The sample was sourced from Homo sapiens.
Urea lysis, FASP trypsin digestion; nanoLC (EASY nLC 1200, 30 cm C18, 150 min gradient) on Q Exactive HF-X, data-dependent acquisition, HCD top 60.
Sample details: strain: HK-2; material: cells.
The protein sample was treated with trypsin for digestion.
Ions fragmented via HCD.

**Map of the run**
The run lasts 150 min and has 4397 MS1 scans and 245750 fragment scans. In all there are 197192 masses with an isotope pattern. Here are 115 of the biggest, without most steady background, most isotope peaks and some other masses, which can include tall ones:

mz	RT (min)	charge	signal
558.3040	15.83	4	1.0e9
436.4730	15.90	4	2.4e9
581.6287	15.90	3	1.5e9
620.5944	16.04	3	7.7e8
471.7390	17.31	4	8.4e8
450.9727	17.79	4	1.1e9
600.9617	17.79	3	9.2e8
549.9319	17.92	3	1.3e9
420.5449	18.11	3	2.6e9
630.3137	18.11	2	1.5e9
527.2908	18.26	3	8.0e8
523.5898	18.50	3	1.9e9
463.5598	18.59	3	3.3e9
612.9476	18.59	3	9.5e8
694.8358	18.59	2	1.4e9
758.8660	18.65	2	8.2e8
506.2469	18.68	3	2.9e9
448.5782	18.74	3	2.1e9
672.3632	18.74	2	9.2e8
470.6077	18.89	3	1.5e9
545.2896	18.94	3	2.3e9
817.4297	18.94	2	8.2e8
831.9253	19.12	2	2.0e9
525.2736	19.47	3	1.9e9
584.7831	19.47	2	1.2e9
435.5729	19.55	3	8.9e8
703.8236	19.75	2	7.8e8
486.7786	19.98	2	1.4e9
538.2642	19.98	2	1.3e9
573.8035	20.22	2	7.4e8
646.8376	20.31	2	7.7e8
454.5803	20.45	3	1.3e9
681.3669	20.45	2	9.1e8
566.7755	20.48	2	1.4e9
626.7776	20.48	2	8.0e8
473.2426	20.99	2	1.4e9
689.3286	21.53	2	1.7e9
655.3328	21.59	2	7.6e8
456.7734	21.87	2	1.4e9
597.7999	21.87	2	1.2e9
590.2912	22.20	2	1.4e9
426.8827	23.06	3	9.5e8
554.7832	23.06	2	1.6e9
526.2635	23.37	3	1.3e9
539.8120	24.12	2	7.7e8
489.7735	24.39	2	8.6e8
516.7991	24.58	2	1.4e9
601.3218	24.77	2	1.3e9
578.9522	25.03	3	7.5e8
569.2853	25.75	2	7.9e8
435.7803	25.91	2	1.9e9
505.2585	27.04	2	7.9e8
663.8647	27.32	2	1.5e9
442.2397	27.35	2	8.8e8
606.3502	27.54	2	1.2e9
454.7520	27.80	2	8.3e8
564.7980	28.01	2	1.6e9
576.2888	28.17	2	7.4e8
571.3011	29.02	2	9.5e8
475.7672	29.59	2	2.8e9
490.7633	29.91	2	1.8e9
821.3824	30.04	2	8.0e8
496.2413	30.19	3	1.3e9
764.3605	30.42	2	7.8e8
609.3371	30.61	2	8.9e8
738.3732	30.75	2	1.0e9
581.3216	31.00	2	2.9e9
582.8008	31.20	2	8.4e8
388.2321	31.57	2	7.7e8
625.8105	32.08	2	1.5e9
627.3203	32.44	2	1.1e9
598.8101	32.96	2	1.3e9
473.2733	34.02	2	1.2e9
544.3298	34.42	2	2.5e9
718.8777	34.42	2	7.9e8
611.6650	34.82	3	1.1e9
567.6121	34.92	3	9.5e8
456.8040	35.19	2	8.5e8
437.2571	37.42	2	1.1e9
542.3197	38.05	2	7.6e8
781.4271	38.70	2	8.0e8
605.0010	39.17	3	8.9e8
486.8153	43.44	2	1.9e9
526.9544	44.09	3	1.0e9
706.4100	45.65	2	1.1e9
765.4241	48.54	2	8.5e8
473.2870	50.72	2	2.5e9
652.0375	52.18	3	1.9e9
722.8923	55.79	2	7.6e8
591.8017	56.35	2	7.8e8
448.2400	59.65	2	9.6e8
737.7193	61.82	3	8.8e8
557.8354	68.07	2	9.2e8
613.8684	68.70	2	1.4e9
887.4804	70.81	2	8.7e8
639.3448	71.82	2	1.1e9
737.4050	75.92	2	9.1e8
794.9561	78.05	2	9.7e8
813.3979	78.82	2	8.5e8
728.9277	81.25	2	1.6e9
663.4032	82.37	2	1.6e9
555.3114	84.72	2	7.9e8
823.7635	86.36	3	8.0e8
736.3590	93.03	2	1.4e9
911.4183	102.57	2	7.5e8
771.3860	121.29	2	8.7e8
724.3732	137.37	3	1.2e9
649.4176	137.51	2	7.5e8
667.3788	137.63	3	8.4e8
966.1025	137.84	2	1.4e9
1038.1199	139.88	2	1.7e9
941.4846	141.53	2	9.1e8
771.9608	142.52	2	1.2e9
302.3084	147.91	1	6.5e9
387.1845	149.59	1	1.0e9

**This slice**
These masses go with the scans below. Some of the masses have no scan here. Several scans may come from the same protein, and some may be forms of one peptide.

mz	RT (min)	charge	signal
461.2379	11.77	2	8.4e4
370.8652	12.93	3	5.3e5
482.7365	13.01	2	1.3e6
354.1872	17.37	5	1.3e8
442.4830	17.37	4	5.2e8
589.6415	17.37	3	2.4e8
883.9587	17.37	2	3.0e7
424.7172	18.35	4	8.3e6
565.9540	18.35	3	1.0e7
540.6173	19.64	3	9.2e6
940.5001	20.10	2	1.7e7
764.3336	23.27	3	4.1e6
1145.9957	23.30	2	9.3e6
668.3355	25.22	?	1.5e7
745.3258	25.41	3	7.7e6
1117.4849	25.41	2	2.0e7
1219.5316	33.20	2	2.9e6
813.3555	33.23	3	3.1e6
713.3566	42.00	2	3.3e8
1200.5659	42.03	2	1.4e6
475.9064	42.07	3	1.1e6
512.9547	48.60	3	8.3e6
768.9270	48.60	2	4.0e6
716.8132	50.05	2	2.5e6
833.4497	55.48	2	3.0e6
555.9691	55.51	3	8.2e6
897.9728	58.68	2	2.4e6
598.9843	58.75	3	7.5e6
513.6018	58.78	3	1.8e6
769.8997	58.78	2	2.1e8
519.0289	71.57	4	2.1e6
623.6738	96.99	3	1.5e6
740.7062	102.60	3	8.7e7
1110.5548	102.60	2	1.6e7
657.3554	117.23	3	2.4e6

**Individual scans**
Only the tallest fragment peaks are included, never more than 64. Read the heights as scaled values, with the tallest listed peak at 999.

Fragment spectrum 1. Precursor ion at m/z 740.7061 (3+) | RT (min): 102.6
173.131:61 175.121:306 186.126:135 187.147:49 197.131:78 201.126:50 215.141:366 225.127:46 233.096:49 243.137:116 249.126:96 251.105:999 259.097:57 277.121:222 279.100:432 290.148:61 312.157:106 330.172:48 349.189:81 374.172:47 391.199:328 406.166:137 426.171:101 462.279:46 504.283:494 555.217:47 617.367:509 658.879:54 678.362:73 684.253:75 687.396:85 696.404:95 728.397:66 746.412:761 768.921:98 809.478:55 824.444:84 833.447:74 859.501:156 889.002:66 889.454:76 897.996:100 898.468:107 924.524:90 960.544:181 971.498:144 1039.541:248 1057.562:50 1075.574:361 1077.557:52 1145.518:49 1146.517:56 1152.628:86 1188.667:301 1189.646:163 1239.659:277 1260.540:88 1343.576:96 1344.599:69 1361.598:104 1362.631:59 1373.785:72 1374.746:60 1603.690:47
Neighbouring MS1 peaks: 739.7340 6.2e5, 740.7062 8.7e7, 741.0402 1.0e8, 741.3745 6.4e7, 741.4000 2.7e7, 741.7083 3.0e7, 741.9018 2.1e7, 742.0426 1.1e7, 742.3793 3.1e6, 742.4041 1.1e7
Fragment annotation: y1 +R at 175.121, y2 +D at 290.148, y3 +T at 391.199, y4 +I at 504.283, y5 +I at 617.367, y6 +E at 746.412, y7 +I at 859.501, y8 +T at 960.544, y9 +D at 1075.574, y10 +I at 1188.667, y11^2 +K at 658.879, y12 +G at 1373.785, y12^2 at 687.396, y13^2 +Y at 768.921, y14^2 +E at 833.447, y16^2 +FE at 971.498, b2 +DY at 279.100, b3 +F at 426.171, b4 +E at 555.217, b5 +E at 684.253, b9 at 1145.518, b10 +D at 1260.540, b11 +T at 1361.598, y3-17 at 374.172, y6-18 at 728.397, y9-18 at 1057.562, y14-18^2 at 824.444, y15-17^2 at 889.454, b11-18 at 1343.576, b11-17 at 1344.599, a2 at 251.105, int(GK) at 186.126, int(TI-28) at 187.147, int(TI-18) at 197.131, int(TI) at 215.141, int(IE-18) at 225.127, int(IE) at 243.137, int(FE-28) at 249.126, int(EE) at 259.097, int(FE) at 277.121, int(IDT-18) at 312.157, int(IDT) at 330.172, int(YGK) at 349.189, int(FEE) at 406.166, int(YGKI) at 462.279, b9+i at 1146.517
Top candidate: DYFEEYGKIDTIEIITDR (99%)
Protein: Heterogeneous nuclear ribonucleoproteins A2/B1 (HNRNPA2B1, P22626)

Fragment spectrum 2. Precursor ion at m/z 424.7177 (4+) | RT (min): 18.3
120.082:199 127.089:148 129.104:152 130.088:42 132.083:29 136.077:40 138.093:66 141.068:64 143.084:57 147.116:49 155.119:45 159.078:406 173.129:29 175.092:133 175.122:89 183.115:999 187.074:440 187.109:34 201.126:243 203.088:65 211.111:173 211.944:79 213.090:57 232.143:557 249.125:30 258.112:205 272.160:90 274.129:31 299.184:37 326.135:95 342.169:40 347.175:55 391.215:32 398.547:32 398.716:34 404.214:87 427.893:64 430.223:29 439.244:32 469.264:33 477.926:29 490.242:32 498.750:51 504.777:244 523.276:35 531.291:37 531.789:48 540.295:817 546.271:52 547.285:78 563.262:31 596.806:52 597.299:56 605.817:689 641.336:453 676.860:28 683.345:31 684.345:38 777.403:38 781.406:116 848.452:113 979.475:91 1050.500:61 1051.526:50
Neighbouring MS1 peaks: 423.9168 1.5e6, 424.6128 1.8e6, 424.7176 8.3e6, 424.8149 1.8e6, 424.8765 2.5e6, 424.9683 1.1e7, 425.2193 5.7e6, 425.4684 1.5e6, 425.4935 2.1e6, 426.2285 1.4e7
Fragment annotation: y1 +R at 175.122, y2 +G at 232.143, y3 +D at 347.175, y6 +HSI at 684.345, y7 +P at 781.406, y9^2 +AR at 504.777, y10^2 +A at 540.295, y11^2 +M at 605.817, y11^3 at 404.214, y12^2 +A at 641.336, y12^3 at 427.893, y13^2 +A at 676.860, y10-18^2 at 531.291, y11-18^2 at 596.806, y11-17^2 at 597.299, b2-18 at 211.111, a2 at 201.126, int(AA) at 143.084, int(DA-28) at 159.078, int(AM-28) at 175.092, int(DA) at 187.074, int(AM) at 203.088, int(DAA) at 258.112, int(AAR) at 299.184, y10-18^2+i at 531.789
Top candidate: EVDAAMAARPHSIDGR (99%)
Protein: Heterogeneous nuclear ribonucleoproteins A2/B1 (HNRNPA2B1, P22626)

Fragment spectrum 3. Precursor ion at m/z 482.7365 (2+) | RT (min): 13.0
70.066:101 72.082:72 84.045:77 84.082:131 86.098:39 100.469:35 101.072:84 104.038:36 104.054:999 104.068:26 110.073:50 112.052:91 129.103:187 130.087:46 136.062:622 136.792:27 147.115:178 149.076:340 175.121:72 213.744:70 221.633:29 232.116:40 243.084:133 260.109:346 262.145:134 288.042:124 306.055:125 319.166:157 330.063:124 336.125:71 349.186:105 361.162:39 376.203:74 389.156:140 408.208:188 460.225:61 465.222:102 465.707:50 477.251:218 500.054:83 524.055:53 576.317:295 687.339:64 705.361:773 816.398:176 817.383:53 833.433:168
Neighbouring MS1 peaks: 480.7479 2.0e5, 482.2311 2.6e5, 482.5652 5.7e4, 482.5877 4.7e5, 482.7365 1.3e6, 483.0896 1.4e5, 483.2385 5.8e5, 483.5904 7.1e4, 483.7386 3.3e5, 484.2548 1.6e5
Fragment annotation: y1 +R at 175.121, y3 +SS at 349.186, y4 +Q at 477.251, y5 +V at 576.317, y6 +E at 705.361, y7 +Q at 833.433, b2 +MQ at 260.109, b3 +E at 389.156, y4-17 at 460.225, y6-18 at 687.339, y7-17 at 816.398, y7-18^2 at 408.208, b2-17 at 243.084, a2 at 232.116, a3 at 361.162, imm(V) at 72.082, imm(E-18) at 84.045, imm(Q) at 101.072, imm(M) at 104.054
Top candidate: MQEVQSSR (99%)
Protein: Heterogeneous nuclear ribonucleoproteins A2/B1 (HNRNPA2B1, P22626)

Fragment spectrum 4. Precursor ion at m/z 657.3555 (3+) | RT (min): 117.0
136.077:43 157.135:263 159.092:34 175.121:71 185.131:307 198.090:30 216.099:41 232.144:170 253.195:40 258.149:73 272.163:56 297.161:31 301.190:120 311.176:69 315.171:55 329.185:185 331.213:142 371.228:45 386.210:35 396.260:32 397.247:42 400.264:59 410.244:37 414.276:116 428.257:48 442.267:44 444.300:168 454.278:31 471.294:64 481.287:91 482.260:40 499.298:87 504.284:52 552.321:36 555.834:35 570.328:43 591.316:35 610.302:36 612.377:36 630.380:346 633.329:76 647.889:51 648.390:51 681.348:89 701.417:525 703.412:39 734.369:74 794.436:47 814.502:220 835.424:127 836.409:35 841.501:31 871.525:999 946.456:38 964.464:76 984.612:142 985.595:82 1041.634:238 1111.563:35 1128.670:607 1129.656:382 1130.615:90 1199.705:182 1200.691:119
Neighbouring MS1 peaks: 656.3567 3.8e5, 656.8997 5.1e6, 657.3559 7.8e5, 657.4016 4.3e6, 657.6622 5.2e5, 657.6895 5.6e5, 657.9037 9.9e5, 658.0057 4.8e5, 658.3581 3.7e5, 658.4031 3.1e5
Fragment annotation: y1 +R at 175.121, y4 +ESL at 504.284, y5 +E at 633.329, y6 +T at 734.369, y7 +T at 835.424, y8 +E at 964.464, y8-18 at 946.456, b8-18 at 841.501
Top candidate: K[Carbamyl]LFIGGLSFETTEESLR (40%) or something else (60%)
Protein: Heterogeneous nuclear ribonucleoproteins A2/B1 (HNRNPA2B1, P22626), if the peptide is right

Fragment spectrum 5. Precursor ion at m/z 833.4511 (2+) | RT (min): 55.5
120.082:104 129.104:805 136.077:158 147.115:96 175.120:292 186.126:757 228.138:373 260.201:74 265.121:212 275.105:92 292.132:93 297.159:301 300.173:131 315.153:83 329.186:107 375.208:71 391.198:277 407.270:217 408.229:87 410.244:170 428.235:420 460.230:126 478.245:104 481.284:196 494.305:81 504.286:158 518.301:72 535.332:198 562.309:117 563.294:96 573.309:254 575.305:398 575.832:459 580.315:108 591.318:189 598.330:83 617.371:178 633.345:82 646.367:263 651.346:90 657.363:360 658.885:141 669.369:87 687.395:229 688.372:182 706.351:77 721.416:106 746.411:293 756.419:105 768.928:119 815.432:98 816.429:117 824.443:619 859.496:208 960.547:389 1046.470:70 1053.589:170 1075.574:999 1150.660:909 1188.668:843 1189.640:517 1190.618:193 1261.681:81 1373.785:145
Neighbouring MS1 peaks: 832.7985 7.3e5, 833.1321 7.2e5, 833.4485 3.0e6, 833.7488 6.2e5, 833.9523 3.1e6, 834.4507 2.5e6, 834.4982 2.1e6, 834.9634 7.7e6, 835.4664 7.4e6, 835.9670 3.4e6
Relative to scan 1, the neutral mass is about 554.21 Da lighter. Recurring here: scan 1's y7, y8, y9, y10, y11^2, y12, y12^2 and y13^2. Moved by the same mass: scan 1's b9 to 591.318 (b5 here).
Fragment annotation: y1 +R at 175.120, y3 +TD at 391.198, y4 +I at 504.286, y5 +I at 617.371, y6 +E at 746.411, y7 +I at 859.496, y8 +T at 960.547, y9 +D at 1075.574, y10 +I at 1188.668, y11^2 +K at 658.885, y12 +G at 1373.785, y12^2 at 687.395, y13^2 +Y at 768.928, b5 at 591.318, b6 +D at 706.351, b2-18 at 275.105, b4-18 at 460.230, b5-18 at 573.309, a2 at 265.121, p-18^2 at 824.443, imm(Y) at 136.077
Top candidate: EYGKIDTIEIITDR (99%)
Protein: Heterogeneous nuclear ribonucleoproteins A2/B1 (HNRNPA2B1, P22626)

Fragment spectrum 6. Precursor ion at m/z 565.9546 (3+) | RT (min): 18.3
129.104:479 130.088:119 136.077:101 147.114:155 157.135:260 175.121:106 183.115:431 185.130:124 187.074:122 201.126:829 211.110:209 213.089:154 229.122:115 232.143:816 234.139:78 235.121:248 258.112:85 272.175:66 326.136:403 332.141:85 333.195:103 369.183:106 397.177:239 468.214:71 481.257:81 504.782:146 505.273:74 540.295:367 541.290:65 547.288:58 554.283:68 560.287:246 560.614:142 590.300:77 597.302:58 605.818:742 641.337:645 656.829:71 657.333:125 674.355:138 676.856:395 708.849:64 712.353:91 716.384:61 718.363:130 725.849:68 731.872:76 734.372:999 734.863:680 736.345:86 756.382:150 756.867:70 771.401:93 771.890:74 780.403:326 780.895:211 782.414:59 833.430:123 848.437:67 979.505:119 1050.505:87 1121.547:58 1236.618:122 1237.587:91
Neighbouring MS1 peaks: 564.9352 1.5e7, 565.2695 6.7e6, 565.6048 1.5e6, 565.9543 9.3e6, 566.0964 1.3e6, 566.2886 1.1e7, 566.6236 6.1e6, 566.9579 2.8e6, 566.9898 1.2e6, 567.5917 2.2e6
Same neutral mass as scan 2, at another charge and at about the same time. Recurring here: that scan's y1, y2, y9^2, y10^2, y11^2, y12^2 and y13^2.
Fragment annotation: y1 +R at 175.121, y2 +G at 232.143, y5 +SID at 547.288, y9^2 at 504.782, y10^2 +A at 540.295, y11^2 +M at 605.818, y12^2 +A at 641.337, y13^2 +A at 676.856, y14^2 +D at 734.372, b2 +EV at 229.122, y11-17^2 at 597.302, y14-17^2 at 725.849, b2-18 at 211.110, b3-18 at 326.136, b4-18 at 397.177, b5-18 at 468.214, a2 at 201.126, p-17^3 at 560.287, int(DA) at 187.074, int(PH) at 235.121, int(DAA) at 258.112
Top candidate: EVDAAMAARPHSIDGR (99%)
Protein: Heterogeneous nuclear ribonucleoproteins A2/B1 (HNRNPA2B1, P22626)

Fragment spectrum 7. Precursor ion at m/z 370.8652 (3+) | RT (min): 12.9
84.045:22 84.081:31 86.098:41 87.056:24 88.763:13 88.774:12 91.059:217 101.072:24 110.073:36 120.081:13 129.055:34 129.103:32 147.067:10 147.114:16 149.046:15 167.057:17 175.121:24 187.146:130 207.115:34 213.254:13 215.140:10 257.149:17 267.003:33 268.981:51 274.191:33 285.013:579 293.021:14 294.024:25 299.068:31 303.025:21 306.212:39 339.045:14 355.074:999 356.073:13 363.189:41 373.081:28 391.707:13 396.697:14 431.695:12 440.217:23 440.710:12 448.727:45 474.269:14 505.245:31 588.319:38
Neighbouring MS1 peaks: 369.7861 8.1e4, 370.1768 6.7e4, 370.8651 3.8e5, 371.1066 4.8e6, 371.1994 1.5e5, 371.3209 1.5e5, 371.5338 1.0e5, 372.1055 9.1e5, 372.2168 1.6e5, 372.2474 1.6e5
Fragment annotation: y1 +R at 175.121, y2 +V at 274.191, y4 +AE at 474.269, y5 +N at 588.319, y6^2 +H at 363.189, y7^2 +G at 391.707, y8^2 +N at 448.727, b2 +TI at 215.140, y8-17^2 at 440.217, b5-18 at 505.245, a2 at 187.146, imm(E-18) at 84.045, imm(L/I) at 86.098, imm(N) at 87.056, imm(H) at 110.073
Top candidate: TINGHNAEVR (90%)
Protein: Heterogeneous nuclear ribonucleoproteins A2/B1 (HNRNPA2B1, P22626)

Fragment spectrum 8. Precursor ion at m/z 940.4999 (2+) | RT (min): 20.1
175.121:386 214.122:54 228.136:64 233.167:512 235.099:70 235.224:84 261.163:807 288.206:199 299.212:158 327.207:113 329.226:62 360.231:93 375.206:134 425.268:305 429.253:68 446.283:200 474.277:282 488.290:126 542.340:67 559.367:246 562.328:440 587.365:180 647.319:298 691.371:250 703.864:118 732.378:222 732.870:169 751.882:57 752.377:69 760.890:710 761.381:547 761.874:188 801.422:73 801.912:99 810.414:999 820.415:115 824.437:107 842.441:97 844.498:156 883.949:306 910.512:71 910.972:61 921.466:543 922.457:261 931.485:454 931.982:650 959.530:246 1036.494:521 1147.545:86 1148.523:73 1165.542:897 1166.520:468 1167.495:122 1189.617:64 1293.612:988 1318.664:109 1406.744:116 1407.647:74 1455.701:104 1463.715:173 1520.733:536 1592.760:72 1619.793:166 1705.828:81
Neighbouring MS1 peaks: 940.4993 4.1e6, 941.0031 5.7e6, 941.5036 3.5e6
Fragment annotation: y1 +R at 175.121, y2 +L at 288.206, y3 +H at 425.268, y4 +H at 562.328, y5 +E at 691.371, y6 +E at 820.415, y7 +T at 921.466, y8 +D at 1036.494, y9 +E at 1165.542, y10 +K at 1293.612, y10^2 at 647.319, y11 +I at 1406.744, y11^2 at 703.864, y12 +G at 1463.715, y12^2 at 732.378, y13 +G at 1520.733, y13^2 at 760.890, y14 +V at 1619.793, y14^2 at 810.414, y15^2 +F at 883.949, b2 +IF at 261.163, b3 +V at 360.231, b5 +GG at 474.277, b6 +I at 587.365, b8 +KE at 844.498, b9 +D at 959.530, b11 +TE at 1189.617, b12 +E at 1318.664, b13 +H at 1455.701, b14 +H at 1592.760, y9-18 at 1147.545, y9-17 at 1148.523, y13-18^2 at 751.882, y13-17^2 at 752.377, y14-18^2 at 801.422, y14-17^2 at 801.912, a2 at 233.167, a5 at 446.283, a6 at 559.367, p-18^2 at 931.485, p-17^2 at 931.982, int(VGG) at 214.122, int(GGI) at 228.136, int(GIK) at 299.212, int(VGGI) at 327.207
Top candidate: IFVGGIKEDTEEHHLR (50%) or LFVGGIKEDTEEHHLR (50%)
Protein: Heterogeneous nuclear ribonucleoproteins A2/B1 (HNRNPA2B1, P22626) (or a close relative)

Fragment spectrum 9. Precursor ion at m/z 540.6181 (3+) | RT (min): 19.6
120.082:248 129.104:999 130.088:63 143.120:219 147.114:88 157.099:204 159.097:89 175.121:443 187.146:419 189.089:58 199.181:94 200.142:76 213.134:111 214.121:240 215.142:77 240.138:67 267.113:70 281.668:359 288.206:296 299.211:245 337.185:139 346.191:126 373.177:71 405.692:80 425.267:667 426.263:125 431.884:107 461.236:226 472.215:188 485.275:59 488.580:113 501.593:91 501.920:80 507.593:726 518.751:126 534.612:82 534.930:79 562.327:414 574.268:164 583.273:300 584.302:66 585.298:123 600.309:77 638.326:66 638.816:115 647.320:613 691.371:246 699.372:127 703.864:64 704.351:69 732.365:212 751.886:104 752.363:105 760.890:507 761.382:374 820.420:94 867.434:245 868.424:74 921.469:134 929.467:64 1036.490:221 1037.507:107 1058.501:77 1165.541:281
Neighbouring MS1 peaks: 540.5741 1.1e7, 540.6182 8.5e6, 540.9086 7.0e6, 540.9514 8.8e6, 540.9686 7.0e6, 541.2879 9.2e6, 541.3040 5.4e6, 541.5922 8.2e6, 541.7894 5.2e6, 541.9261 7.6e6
Fragment annotation: y1 +R at 175.121, y2 +L at 288.206, y3 +H at 425.267, y3^2 at 213.134, y4 +H at 562.327, y4^2 at 281.668, y5 +E at 691.371, y5^2 at 346.191, y6 +E at 820.420, y7 +T at 921.469, y7^2 at 461.236, y8 +D at 1036.490, y8^2 at 518.751, y9 +E at 1165.541, y9^2 at 583.273, y10^2 +K at 647.320, y11^2 +I at 703.864, y12^2 +G at 732.365, y13^2 +G at 760.890, y13^3 at 507.593, b2 +VG at 157.099, b3 +G at 214.121, b7 at 699.372, b9 +TE at 929.467, b10 +E at 1058.501, y5-18^2 at 337.185, y9-18^2 at 574.268, y10-17^2 at 638.816, y13-18^2 at 751.886, y13-17^2 at 752.363, a2 at 129.104, p-18^3 at 534.612, int(EH) at 267.113, int(GIK) at 299.211, int(KED) at 373.177
Top candidate: VGGIKEDTEEHHLR (99%)
Protein: Heterogeneous nuclear ribonucleoproteins A2/B1 (HNRNPA2B1, P22626) (or a close relative)

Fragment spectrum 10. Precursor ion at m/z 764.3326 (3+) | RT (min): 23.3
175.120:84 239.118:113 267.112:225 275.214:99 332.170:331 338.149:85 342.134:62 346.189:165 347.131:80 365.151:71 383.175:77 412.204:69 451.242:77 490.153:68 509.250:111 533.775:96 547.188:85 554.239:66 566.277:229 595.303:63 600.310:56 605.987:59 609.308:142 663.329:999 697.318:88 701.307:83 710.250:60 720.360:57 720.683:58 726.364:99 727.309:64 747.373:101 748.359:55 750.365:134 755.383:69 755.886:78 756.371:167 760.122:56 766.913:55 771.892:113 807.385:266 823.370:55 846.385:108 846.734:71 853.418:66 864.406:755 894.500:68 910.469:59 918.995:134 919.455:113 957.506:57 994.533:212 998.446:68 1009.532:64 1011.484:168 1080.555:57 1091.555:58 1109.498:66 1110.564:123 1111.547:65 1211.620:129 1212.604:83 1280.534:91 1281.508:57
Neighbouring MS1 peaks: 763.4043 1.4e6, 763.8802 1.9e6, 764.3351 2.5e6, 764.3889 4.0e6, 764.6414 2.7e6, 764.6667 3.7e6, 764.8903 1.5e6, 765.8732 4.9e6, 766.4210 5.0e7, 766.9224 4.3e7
Fragment annotation: y1 +R at 175.120, y4 +GGG at 346.189, y5 +Y at 509.250, y6 +G at 566.277, y7 +P at 663.329, y7^2 at 332.170, y8 +S at 750.365, y9 +G at 807.385, y10 +G at 864.406, y11 +F at 1011.484, y16^2 at 697.318, y10-18 at 846.385, b5-17 at 490.153, b6-17 at 547.188, b7-17 at 710.250, int(PGGGN) at 383.175
Top candidate: GDGYNGYGGGPGGGNFGGSPGYGGGR (90%)
Protein: Heterogeneous nuclear ribonucleoproteins A2/B1 (HNRNPA2B1, P22626)

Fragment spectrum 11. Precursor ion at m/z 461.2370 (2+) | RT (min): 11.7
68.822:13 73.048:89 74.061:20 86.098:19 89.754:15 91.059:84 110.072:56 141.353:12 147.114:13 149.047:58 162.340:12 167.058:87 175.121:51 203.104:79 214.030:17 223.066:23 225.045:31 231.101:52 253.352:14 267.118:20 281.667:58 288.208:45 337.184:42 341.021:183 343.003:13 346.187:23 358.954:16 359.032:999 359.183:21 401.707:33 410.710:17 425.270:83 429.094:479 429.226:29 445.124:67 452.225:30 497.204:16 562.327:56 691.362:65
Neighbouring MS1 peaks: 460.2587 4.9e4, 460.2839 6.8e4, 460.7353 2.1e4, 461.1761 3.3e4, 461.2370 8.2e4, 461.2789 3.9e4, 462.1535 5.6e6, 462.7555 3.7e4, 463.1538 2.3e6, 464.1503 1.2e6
Compared with scan 9, this peptide measures about 698.37 Da lighter. Shared peaks include scan 9's y1, y2, y3, y4, y4^2, y5 and y5^2. Shifted by that mass: that scan's b9 to 231.101 (b2 here).
Fragment annotation: y1 +R at 175.121, y2 +L at 288.208, y3 +H at 425.270, y4 +H at 562.327, y4^2 at 281.667, y5 +E at 691.362, y5^2 at 346.187, y6^2 +E at 410.710, b2 +TE at 231.101, b4 +EH at 497.204, y5-18^2 at 337.184, y6-18^2 at 401.707, a1 at 74.061, a2 at 203.104, p-18^2 at 452.225, imm(L/I) at 86.098, imm(H) at 110.072
Top candidate: TEEHHLR (99%)
Protein: Heterogeneous nuclear ribonucleoproteins A2/B1 (HNRNPA2B1, P22626) (or a close relative)

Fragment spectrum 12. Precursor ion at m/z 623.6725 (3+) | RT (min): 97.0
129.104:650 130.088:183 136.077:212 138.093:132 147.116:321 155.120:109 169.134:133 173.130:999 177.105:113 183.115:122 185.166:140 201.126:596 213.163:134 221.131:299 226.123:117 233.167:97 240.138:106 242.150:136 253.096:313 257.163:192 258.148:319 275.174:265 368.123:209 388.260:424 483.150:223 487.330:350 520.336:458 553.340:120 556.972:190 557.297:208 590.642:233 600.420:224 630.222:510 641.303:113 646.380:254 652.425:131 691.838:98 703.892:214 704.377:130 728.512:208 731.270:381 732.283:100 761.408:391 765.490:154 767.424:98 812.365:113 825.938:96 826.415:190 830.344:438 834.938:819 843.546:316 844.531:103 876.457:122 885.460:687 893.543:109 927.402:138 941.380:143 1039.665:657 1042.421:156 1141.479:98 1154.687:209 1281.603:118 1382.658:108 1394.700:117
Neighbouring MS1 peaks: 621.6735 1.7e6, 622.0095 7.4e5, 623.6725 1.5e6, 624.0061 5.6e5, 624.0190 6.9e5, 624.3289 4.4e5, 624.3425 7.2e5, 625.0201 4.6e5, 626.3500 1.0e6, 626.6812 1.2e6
Fragment annotation: y1 +K at 147.116, y2 +Q at 275.174, y2^2 at 138.093, y3 +L at 388.260, y4 +V at 487.330, y5 +I at 600.420, y6 +K at 728.512, y7 +D at 843.546, y9 +PV at 1039.665, y9^2 at 520.336, y10 +D at 1154.687, y11^2 +H at 646.380, y12^2 +D at 703.892, y13^2 +D at 761.408, y14^2 +F at 834.938, y15^2 +T at 885.460, b2 +VT at 201.126, b7 at 830.344, b8 +P at 927.402, b10 +VD at 1141.479, b12 +KI at 1382.658, b12^2 at 691.838, y1-18 at 129.104, y1-17 at 130.088, y2-18 at 257.163, y2-17 at 258.148, y14-18^2 at 825.938, y14-17^2 at 826.415, y15-18^2 at 876.457, b2-18 at 183.115, a2 at 173.130, int(IV-28) at 185.166, int(IV) at 213.163, int(DH) at 253.096, int(DDH) at 368.123, int(DDHD) at 483.150, int(PVDKI) at 553.340
Top candidate: VTFDDHDPVDKIVLQK (99%)
Protein: Heterogeneous nuclear ribonucleoproteins A2/B1 (HNRNPA2B1, P22626)

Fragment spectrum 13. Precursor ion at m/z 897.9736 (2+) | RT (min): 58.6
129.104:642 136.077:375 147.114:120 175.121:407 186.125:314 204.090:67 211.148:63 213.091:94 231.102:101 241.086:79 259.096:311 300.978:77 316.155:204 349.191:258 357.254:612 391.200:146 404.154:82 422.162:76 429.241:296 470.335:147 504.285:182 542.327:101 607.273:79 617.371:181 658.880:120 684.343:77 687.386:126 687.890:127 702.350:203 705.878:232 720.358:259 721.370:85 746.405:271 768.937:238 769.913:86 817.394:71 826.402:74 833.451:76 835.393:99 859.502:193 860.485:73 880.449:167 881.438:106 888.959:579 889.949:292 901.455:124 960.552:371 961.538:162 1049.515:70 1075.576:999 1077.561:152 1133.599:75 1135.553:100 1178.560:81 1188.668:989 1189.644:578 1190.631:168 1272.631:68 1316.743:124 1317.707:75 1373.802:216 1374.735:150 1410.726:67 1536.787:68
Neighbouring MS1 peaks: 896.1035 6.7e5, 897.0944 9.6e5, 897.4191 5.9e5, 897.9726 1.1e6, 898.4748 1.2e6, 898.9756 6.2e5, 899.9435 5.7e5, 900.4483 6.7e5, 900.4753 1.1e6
Against scan 5, this peptide measures about 129.05 Da heavier. Shared peaks include that scan's y7, y8, y9, y10, y11^2, y12, y12^2 and y13^2. Moved by the same mass: that scan's b5 to 720.358 (b6 here), b6 to 835.393 (b7 here).
Fragment annotation: y1 +R at 175.121, y3 +TD at 391.200, y4 +I at 504.285, y5 +I at 617.371, y6 +E at 746.405, y7 +I at 859.502, y8 +T at 960.552, y9 +D at 1075.576, y10 +I at 1188.668, y11 +K at 1316.743, y11^2 at 658.880, y12 +G at 1373.802, y12^2 at 687.386, y13^2 +Y at 768.937, y14^2 +E at 833.451, b2 +EE at 259.096, b3 +Y at 422.162, b5 +GK at 607.273, b6 +I at 720.358, b7 +D at 835.393, b9 +TI at 1049.515, b10 +E at 1178.560, b2-18 at 241.086, b3-18 at 404.154, b6-18 at 702.350, b7-18 at 817.394, a2 at 231.102, p-18^2 at 888.959, int(GK) at 186.125, int(YGK) at 349.191, imm(Y) at 136.077, y12^2+i at 687.890
Top candidate: EEYGKIDTIEIITDR (99%)
Protein: Heterogeneous nuclear ribonucleoproteins A2/B1 (HNRNPA2B1, P22626)

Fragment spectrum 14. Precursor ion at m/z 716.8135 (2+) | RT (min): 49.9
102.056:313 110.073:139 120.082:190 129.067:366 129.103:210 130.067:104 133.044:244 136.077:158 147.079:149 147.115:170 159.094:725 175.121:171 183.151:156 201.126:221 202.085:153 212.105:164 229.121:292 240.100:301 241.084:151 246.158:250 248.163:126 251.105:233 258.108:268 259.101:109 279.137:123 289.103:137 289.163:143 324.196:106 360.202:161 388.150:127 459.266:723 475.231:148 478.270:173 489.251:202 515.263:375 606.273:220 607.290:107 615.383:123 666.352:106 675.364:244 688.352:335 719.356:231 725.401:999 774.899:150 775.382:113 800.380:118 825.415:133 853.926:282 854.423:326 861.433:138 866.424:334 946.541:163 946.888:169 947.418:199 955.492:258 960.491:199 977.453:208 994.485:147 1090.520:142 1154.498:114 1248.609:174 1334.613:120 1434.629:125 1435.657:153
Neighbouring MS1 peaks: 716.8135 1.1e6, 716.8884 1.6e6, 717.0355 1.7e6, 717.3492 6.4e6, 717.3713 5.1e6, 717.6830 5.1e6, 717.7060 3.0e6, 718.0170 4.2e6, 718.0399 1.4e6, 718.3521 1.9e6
Fragment annotation: y1 +R at 175.121, y3 +QG at 360.202, y4 +D at 475.231, y5 +M at 606.273, y6 +L at 719.356, y7 +F at 866.424, y8 +Q at 994.485, y8-17 at 977.453, a2 at 251.105, imm(F) at 120.082, imm(C(cam)) at 133.044, imm(Y) at 136.077
Top candidate: DYC[Carbamidomethyl]QFLMDQGR (99%)
Protein: Pre-mRNA-splicing factor SYF1 (XAB2, Q9HCS7)

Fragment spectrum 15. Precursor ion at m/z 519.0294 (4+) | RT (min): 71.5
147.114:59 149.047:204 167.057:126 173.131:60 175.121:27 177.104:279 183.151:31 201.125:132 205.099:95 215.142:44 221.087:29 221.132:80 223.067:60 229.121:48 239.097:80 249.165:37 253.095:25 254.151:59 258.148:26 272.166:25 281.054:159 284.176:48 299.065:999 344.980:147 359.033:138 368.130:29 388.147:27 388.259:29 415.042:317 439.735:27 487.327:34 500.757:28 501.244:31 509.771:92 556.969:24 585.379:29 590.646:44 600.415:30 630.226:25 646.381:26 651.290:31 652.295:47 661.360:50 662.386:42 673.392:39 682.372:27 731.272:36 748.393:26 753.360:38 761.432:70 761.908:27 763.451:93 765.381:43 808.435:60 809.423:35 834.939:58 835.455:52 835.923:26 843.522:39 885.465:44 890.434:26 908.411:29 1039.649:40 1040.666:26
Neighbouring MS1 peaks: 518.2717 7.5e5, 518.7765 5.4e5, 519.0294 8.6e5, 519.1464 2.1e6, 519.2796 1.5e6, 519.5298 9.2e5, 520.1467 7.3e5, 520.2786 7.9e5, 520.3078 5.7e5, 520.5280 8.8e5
Compared with scan 12, the neutral mass is about 204.09 Da heavier. Recurring here: scan 12's y1, y3, y4, y5, y9, y11^2, y14^2 and y15^2.
Fragment annotation: y1 +K at 147.114, y3 +LQ at 388.259, y4 +V at 487.327, y5 +I at 600.415, y9 at 1039.649, y11^2 +HD at 646.381, y14^2 +FDD at 834.939, y14^3 at 556.969, y15^2 +T at 885.465, y15^3 at 590.646, b2 +GF at 205.099, y2-17 at 258.148, a2 at 177.104
Top candidate: GFVTFDDHDPVDKIVLQK (98%)
Protein: Heterogeneous nuclear ribonucleoproteins A2/B1 (HNRNPA2B1, P22626)

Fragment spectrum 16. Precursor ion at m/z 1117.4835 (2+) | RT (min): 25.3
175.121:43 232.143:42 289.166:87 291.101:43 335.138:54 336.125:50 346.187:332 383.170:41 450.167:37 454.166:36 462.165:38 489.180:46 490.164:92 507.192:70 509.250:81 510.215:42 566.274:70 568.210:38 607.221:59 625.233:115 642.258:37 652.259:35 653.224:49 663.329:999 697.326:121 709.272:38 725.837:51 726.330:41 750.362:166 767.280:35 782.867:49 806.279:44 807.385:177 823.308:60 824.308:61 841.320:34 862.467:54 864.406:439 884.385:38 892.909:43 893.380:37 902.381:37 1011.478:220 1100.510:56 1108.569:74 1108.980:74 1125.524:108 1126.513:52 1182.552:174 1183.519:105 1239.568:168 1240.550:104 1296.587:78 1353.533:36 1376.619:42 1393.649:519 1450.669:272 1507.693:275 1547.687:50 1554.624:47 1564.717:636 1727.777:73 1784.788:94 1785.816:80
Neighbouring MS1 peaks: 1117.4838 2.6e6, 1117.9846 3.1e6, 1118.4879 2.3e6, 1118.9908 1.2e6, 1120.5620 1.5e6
Relative to scan 10, this peptide measures about 57.02 Da lighter. Shared peaks include that scan's y5, y6, y7, y8, y9, y10, y11 and y16^2.
Fragment annotation: y1 +R at 175.121, y2 +G at 232.143, y3 +G at 289.166, y4 +G at 346.187, y5 +Y at 509.250, y6 +G at 566.274, y7 +P at 663.329, y8 +S at 750.362, y9 +G at 807.385, y10 +G at 864.406, y11 +F at 1011.478, y12 +N at 1125.524, y13 +G at 1182.552, y14 +G at 1239.568, y15 +G at 1296.587, y16 +P at 1393.649, y16^2 at 697.326, y17 +G at 1450.669, y17^2 at 725.837, y18 +G at 1507.693, y19 +G at 1564.717, y19^2 at 782.867, y20 +Y at 1727.777, y21 +G at 1784.788, y21^2 at 892.909, b3 +DGY at 336.125, b4 +N at 450.167, b5 +G at 507.192, b9 at 841.320, y16-17 at 1376.619, y19-17 at 1547.687, y21-17^2 at 884.385, b5-18 at 489.180, b5-17 at 490.164, b6-17 at 653.224, b7-18 at 709.272, b8-17 at 767.280, b9-18 at 823.308, b9-17 at 824.308, b15-17 at 1353.533, b18-17 at 1554.624, p-17^2 at 1108.980, int(GYN) at 335.138, int(PGGGN) at 383.170
Top candidate: DGYNGYGGGPGGGNFGGSPGYGGGR (99%)
Protein: Heterogeneous nuclear ribonucleoproteins A2/B1 (HNRNPA2B1, P22626)

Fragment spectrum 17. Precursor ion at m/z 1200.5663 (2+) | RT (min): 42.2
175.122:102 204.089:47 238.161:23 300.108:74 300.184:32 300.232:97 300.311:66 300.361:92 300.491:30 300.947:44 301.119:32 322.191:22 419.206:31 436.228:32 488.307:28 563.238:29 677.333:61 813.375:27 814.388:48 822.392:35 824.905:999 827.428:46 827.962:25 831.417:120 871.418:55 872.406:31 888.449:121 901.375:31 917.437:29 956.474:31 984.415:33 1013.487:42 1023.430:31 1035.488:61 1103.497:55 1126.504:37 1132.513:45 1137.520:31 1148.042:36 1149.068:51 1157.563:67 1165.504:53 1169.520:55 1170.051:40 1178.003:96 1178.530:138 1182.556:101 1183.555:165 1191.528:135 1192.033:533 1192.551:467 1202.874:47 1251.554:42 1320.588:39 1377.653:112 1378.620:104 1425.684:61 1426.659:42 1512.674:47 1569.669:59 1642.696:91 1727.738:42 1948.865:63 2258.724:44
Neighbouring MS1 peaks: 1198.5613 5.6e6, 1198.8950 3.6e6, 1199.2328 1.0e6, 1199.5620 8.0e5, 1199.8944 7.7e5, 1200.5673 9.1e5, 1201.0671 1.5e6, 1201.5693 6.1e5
Fragment annotation: y1 +R at 175.122, y2 +F at 322.191, y3 +N at 436.228, y6 +PGS at 677.333, y8 +PG at 831.417, y9 +G at 888.449, y10 +F at 1035.488, y14 at 1320.588, y15 +G at 1377.653, y17^2 +SR[Dimethyl] at 824.905, b12 at 1137.520, b14 +GG at 1251.554, b16 +NF at 1512.674, b17 +G at 1569.669, y3-17 at 419.206, y8-17 at 814.388, y9-17 at 871.418, y11-17 at 1132.513, b6-17 at 563.238, p-18^2 at 1191.528, p-17^2 at 1192.033
Top candidate: GGNFGFGDSR[Dimethyl]GGGGNFGPGPGSNFR (85%) or something else (15%)
Protein: Heterogeneous nuclear ribonucleoproteins A2/B1 (HNRNPA2B1, P22626)

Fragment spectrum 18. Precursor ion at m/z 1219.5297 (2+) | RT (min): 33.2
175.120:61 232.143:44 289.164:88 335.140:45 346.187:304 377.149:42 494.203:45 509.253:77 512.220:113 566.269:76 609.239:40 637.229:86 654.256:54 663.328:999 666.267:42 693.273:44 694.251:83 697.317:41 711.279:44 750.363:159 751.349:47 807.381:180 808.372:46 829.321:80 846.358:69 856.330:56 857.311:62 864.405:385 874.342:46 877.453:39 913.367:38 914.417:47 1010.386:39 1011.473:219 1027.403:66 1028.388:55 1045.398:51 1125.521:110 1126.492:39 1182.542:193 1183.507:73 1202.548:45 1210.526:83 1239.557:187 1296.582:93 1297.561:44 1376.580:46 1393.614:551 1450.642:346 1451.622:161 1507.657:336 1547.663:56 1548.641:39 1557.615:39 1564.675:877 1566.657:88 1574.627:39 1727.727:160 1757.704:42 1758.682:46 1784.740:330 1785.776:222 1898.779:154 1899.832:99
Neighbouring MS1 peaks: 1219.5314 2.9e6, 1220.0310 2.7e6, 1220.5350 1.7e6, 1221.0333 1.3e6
Against scan 10, the neutral mass is about 147.07 Da heavier. The peaks in common include that scan's y5, y6, y7, y8, y9, y10, y11 and y16^2.
Fragment annotation: y1 +R at 175.120, y2 +G at 232.143, y3 +G at 289.164, y4 +G at 346.187, y5 +Y at 509.253, y6 +G at 566.269, y7 +P at 663.328, y8 +S at 750.363, y9 +G at 807.381, y10 +G at 864.405, y11 +F at 1011.473, y12 +N at 1125.521, y13 +G at 1182.542, y14 +G at 1239.557, y15 +G at 1296.582, y16 +P at 1393.614, y16^2 at 697.317, y17 +G at 1450.642, y18 +G at 1507.657, y19 +G at 1564.675, y20 +Y at 1727.727, y21 +G at 1784.740, y22 +N at 1898.779, b4 at 377.149, b6 +YN at 654.256, b7 +G at 711.279, b8 +Y at 874.342, b11 +GGG at 1045.398, b17 at 1574.627, y16-17 at 1376.580, y19-17 at 1547.663, b6-17 at 637.229, b7-18 at 693.273, b7-17 at 694.251, b8-18 at 856.330, b8-17 at 857.311, b9-18 at 913.367, b11-18 at 1027.403, b11-17 at 1028.388, b17-17 at 1557.615, b20-18 at 1757.704, b20-17 at 1758.682, p-18^2 at 1210.526, int(GYN) at 335.140
Top candidate: FGDGYNGYGGGPGGGNFGGSPGYGGGR (99%)
Protein: Heterogeneous nuclear ribonucleoproteins A2/B1 (HNRNPA2B1, P22626)

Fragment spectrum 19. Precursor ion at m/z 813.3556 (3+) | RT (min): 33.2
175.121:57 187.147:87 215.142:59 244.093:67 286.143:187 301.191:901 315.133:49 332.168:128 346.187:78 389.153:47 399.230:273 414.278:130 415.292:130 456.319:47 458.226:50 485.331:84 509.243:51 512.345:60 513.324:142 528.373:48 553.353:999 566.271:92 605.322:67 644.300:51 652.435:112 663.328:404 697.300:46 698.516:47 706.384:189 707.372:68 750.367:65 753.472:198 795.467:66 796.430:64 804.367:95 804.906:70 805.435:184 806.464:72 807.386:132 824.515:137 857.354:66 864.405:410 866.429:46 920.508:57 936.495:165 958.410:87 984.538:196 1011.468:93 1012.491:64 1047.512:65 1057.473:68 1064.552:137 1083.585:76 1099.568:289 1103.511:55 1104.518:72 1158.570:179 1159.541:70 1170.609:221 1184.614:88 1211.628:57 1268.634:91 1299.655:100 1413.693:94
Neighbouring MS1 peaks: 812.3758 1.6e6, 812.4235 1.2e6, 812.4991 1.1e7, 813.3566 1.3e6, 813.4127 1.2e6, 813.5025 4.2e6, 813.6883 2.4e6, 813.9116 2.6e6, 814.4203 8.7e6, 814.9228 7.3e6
Same neutral mass as scan 18, at another charge and at about the same time. Recurring here: scan 18's y4, y5, y6, y7, y8, y9, y10 and y11.
Fragment annotation: y1 +R at 175.121, y4 +GGG at 346.187, y5 +Y at 509.243, y6 +G at 566.271, y7 +P at 663.328, y7^2 at 332.168, y8 +S at 750.367, y9 +G at 807.386, y10 +G at 864.405, y11 +F at 1011.468
Top candidate: FGDGYNGYGGGPGGGNFGGSPGYGGGR (90%)
Protein: Heterogeneous nuclear ribonucleoproteins A2/B1 (HNRNPA2B1, P22626)

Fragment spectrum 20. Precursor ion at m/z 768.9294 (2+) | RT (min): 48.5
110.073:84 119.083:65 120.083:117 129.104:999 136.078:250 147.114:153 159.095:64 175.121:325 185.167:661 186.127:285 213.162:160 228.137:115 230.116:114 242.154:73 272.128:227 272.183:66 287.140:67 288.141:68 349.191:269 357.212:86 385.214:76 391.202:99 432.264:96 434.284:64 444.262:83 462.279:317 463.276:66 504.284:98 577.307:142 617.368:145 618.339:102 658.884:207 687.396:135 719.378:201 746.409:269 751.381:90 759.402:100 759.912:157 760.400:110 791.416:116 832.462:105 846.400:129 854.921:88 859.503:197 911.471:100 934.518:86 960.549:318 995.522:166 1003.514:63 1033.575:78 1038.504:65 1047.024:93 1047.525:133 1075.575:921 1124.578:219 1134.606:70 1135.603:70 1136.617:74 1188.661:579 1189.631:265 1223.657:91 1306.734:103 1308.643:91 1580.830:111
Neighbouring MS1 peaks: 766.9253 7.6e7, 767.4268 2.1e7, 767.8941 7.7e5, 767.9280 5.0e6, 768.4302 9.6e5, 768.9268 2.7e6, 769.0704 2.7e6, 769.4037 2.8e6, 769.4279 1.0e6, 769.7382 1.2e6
Against scan 5, the neutral mass is about 129.04 Da lighter. The peaks in common include scan 5's y5, y6, y7, y8, y9, y10, y11^2 and y12^2. Moved by the same mass: that scan's b5 to 462.279 (b4 here), b6 to 577.307 (b5 here).
Fragment annotation: y1 +R at 175.121, y3 +TD at 391.202, y4 +I at 504.284, y5 +I at 617.368, y6 +E at 746.409, y7 +I at 859.503, y8 +T at 960.549, y9 +D at 1075.575, y10 +I at 1188.661, y11^2 +K at 658.884, y12^2 +G at 687.396, b3 +YGK at 349.191, b4 +I at 462.279, b5 +D at 577.307, b9 at 1033.575, b4-18 at 444.262, a4 at 434.284, int(GK) at 186.127, imm(Y) at 136.078
Top candidate: YGKIDTIEIITDR (99%)
Protein: Heterogeneous nuclear ribonucleoproteins A2/B1 (HNRNPA2B1, P22626)

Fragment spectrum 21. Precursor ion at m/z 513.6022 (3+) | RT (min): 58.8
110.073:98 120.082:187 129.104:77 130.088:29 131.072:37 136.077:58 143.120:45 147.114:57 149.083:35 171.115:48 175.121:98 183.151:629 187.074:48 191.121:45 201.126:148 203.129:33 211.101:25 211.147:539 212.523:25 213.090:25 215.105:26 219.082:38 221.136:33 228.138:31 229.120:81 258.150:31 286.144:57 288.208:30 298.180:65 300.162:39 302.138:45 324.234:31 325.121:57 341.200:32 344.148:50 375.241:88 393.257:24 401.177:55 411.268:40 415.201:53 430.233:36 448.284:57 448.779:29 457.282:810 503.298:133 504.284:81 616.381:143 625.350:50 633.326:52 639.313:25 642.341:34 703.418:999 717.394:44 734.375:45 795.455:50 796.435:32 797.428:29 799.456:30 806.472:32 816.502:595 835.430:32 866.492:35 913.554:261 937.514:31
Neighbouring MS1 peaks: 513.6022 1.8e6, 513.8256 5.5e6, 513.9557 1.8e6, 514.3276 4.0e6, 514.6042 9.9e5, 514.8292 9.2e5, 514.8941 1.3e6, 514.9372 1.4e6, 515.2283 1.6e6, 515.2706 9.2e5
Fragment annotation: y1 +R at 175.121, y2 +L at 288.208, y3 +S at 375.241, y4 +E at 504.284, y5 +E at 633.326, y6 +T at 734.375, y7 +T at 835.430, b2 +IG at 171.115, b3 +G at 228.138, a2 at 143.120, imm(F) at 120.082
Top candidate: IGGLSFETTEESLR (90%)
Protein: Heterogeneous nuclear ribonucleoproteins A2/B1 (HNRNPA2B1, P22626)

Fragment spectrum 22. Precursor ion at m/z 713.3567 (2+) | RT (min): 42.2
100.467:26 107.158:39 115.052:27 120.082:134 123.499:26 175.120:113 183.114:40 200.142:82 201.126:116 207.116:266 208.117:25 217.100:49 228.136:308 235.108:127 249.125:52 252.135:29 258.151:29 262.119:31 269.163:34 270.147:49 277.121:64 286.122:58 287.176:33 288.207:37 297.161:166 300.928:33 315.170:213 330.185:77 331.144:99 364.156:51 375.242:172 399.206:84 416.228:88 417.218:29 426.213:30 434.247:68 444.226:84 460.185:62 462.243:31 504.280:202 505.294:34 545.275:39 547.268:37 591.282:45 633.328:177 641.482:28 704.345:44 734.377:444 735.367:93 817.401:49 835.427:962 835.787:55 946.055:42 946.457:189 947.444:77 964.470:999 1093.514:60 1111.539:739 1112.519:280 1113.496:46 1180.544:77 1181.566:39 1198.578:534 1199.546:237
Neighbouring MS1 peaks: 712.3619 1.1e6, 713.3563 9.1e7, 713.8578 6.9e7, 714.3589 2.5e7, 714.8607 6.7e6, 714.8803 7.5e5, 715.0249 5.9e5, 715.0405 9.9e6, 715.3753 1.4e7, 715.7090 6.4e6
Against scan 21, this peptide measures about 113.09 Da lighter. Recurring here: that scan's y1, y2, y3, y4, y5, y6 and y7. Moved by the same mass: that scan's b3 to 115.052 (b2 here).
Fragment annotation: y1 +R at 175.120, y2 +L at 288.207, y3 +S at 375.242, y4 +E at 504.280, y5 +E at 633.328, y6 +T at 734.377, y7 +T at 835.427, y8 +E at 964.470, y9 +F at 1111.539, y10 +S at 1198.578, b2 +GG at 115.052, b3 +L at 228.136, b4 +S at 315.170, b5 +F at 462.243, b6 +E at 591.282, y7-18 at 817.401, y8-18 at 946.457, y8-17 at 947.444, y9-18 at 1093.514, y9-18^2 at 547.268, y10-18 at 1180.544, y10-17 at 1181.566, b4-18 at 297.161, b5-18 at 444.226, a3 at 200.142, a4 at 287.176, a5 at 434.247, p-18^2 at 704.345, int(LS-18) at 183.114, int(LS) at 201.126, int(SF-28) at 207.116, int(SF-18) at 217.100, int(SF) at 235.108, int(FE-28) at 249.125, int(FE) at 277.121, int(SFE) at 364.156, imm(F) at 120.082
Top candidate: GGLSFETTEESLR (99%)
Protein: Heterogeneous nuclear ribonucleoproteins A2/B1 (HNRNPA2B1, P22626)

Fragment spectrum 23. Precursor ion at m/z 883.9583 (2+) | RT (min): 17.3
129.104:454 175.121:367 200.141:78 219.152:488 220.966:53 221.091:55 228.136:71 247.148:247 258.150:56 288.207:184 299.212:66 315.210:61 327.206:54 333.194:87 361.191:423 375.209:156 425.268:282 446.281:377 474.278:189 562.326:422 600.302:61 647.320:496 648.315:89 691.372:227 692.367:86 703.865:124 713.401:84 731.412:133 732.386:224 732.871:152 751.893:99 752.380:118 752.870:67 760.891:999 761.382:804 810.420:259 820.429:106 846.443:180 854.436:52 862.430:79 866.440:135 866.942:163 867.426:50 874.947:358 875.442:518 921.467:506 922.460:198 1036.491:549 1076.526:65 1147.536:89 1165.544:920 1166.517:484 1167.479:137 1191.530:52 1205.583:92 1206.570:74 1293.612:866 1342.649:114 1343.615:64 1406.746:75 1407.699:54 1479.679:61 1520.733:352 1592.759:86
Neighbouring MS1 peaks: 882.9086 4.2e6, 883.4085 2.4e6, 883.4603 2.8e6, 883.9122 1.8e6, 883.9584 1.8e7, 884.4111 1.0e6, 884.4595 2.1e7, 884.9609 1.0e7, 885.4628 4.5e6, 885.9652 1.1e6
Against scan 9, this peptide measures about 147.07 Da heavier. The peaks in common include that scan's y5, y6, y7, y8, y9, y10^2, y11^2 and y13^2. Shifted by that mass: scan 9's b3 to 361.191 (b4 here), b7 to 846.443 (b8 here), b9 to 1076.526 (b10 here), b10 to 1205.583 (b11 here).
Fragment annotation: y1 +R at 175.121, y2 +L at 288.207, y3 +H at 425.268, y4 +H at 562.326, y5 +E at 691.372, y6 +E at 820.429, y7 +T at 921.467, y8 +D at 1036.491, y9 +E at 1165.544, y10^2 +K at 647.320, y11^2 +I at 703.865, y12^2 +G at 732.386, y13^2 +G at 760.891, y14^2 +V at 810.420, b2 +FV at 247.148, b4 +GG at 361.191, b5 +I at 474.278, b7 +KE at 731.412, b8 +D at 846.443, b10 +TE at 1076.526, b11 +E at 1205.583, b12 +H at 1342.649, y9-18 at 1147.536, y13-17^2 at 752.380, b7-18 at 713.401, a2 at 219.152, a4 at 333.194, a5 at 446.281, p-18^2 at 874.947, p-17^2 at 875.442, int(GGI) at 228.136, int(KE) at 258.150, int(GIK) at 299.212, int(VGGI) at 327.206
Top candidate: FVGGIKEDTEEHHLR (99%)
Protein: Heterogeneous nuclear ribonucleoproteins A2/B1 (HNRNPA2B1, P22626) (or a close relative)

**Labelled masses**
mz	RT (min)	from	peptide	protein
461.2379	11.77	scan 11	TEEHHLR	HNRNPA2B1 (or a close relative)
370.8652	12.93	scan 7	TINGHNAEVR	HNRNPA2B1
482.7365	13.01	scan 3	MQEVQSSR	HNRNPA2B1
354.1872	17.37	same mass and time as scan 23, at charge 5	FVGGIKEDTEEHHLR	HNRNPA2B1 (or a close relative)
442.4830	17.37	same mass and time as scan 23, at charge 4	FVGGIKEDTEEHHLR	HNRNPA2B1 (or a close relative)
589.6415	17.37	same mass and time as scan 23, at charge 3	FVGGIKEDTEEHHLR	HNRNPA2B1 (or a close relative)
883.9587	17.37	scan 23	FVGGIKEDTEEHHLR	HNRNPA2B1 (or a close relative)
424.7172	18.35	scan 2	EVDAAMAARPHSIDGR	HNRNPA2B1
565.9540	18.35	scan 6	EVDAAMAARPHSIDGR	HNRNPA2B1
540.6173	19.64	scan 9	VGGIKEDTEEHHLR	HNRNPA2B1 (or a close relative)
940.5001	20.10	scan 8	IFVGGIKEDTEEHHLR (I or L uncertain)	HNRNPA2B1 (or a close relative)
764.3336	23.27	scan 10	GDGYNGYGGGPGGGNFGGSPGYGGGR	HNRNPA2B1
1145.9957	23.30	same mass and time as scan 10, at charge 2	GDGYNGYGGGPGGGNFGGSPGYGGGR	HNRNPA2B1
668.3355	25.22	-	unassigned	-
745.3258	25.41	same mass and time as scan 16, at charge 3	DGYNGYGGGPGGGNFGGSPGYGGGR	HNRNPA2B1
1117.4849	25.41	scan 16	DGYNGYGGGPGGGNFGGSPGYGGGR	HNRNPA2B1
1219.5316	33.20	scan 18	FGDGYNGYGGGPGGGNFGGSPGYGGGR	HNRNPA2B1
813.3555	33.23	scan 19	FGDGYNGYGGGPGGGNFGGSPGYGGGR	HNRNPA2B1
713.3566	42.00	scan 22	GGLSFETTEESLR	HNRNPA2B1
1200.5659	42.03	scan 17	GGNFGFGDSR[Dimethyl]GGGGNFGPGPGSNFR	HNRNPA2B1
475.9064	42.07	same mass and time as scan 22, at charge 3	GGLSFETTEESLR	HNRNPA2B1
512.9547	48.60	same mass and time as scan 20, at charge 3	YGKIDTIEIITDR	HNRNPA2B1
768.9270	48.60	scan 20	YGKIDTIEIITDR	HNRNPA2B1
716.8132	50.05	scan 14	DYC[Carbamidomethyl]QFLMDQGR	XAB2
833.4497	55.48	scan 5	EYGKIDTIEIITDR	HNRNPA2B1
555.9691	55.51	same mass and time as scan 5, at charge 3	EYGKIDTIEIITDR	HNRNPA2B1
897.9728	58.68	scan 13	EEYGKIDTIEIITDR	HNRNPA2B1
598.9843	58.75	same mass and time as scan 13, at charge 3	EEYGKIDTIEIITDR	HNRNPA2B1
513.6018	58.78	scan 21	IGGLSFETTEESLR	HNRNPA2B1
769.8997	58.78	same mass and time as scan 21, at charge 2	IGGLSFETTEESLR	HNRNPA2B1
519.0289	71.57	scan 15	GFVTFDDHDPVDKIVLQK	HNRNPA2B1
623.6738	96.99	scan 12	VTFDDHDPVDKIVLQK	HNRNPA2B1
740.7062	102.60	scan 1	DYFEEYGKIDTIEIITDR	HNRNPA2B1
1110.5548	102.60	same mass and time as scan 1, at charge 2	DYFEEYGKIDTIEIITDR	HNRNPA2B1
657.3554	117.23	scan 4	K[Carbamyl]LFIGGLSFETTEESLR (only a guess)	HNRNPA2B1, if the peptide is right

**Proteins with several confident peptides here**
- Scans 1, 2, 3, 5, 6, 7, 8, 9, 10, 11, 12, 13, 15, 16, 17, 18, 19, 20, 21, 22 and 23: 19 peptides of Heterogeneous nuclear ribonucleoproteins A2/B1 (HNRNPA2B1, P22626). These scans cover residues 25-38, 74-89, 114-147, 156-173, 176-185, 193-200, 204-228 and 240-266 of its 353 residues. 4 of the peptides could also come from a close relative. Scan 4 may belong here too.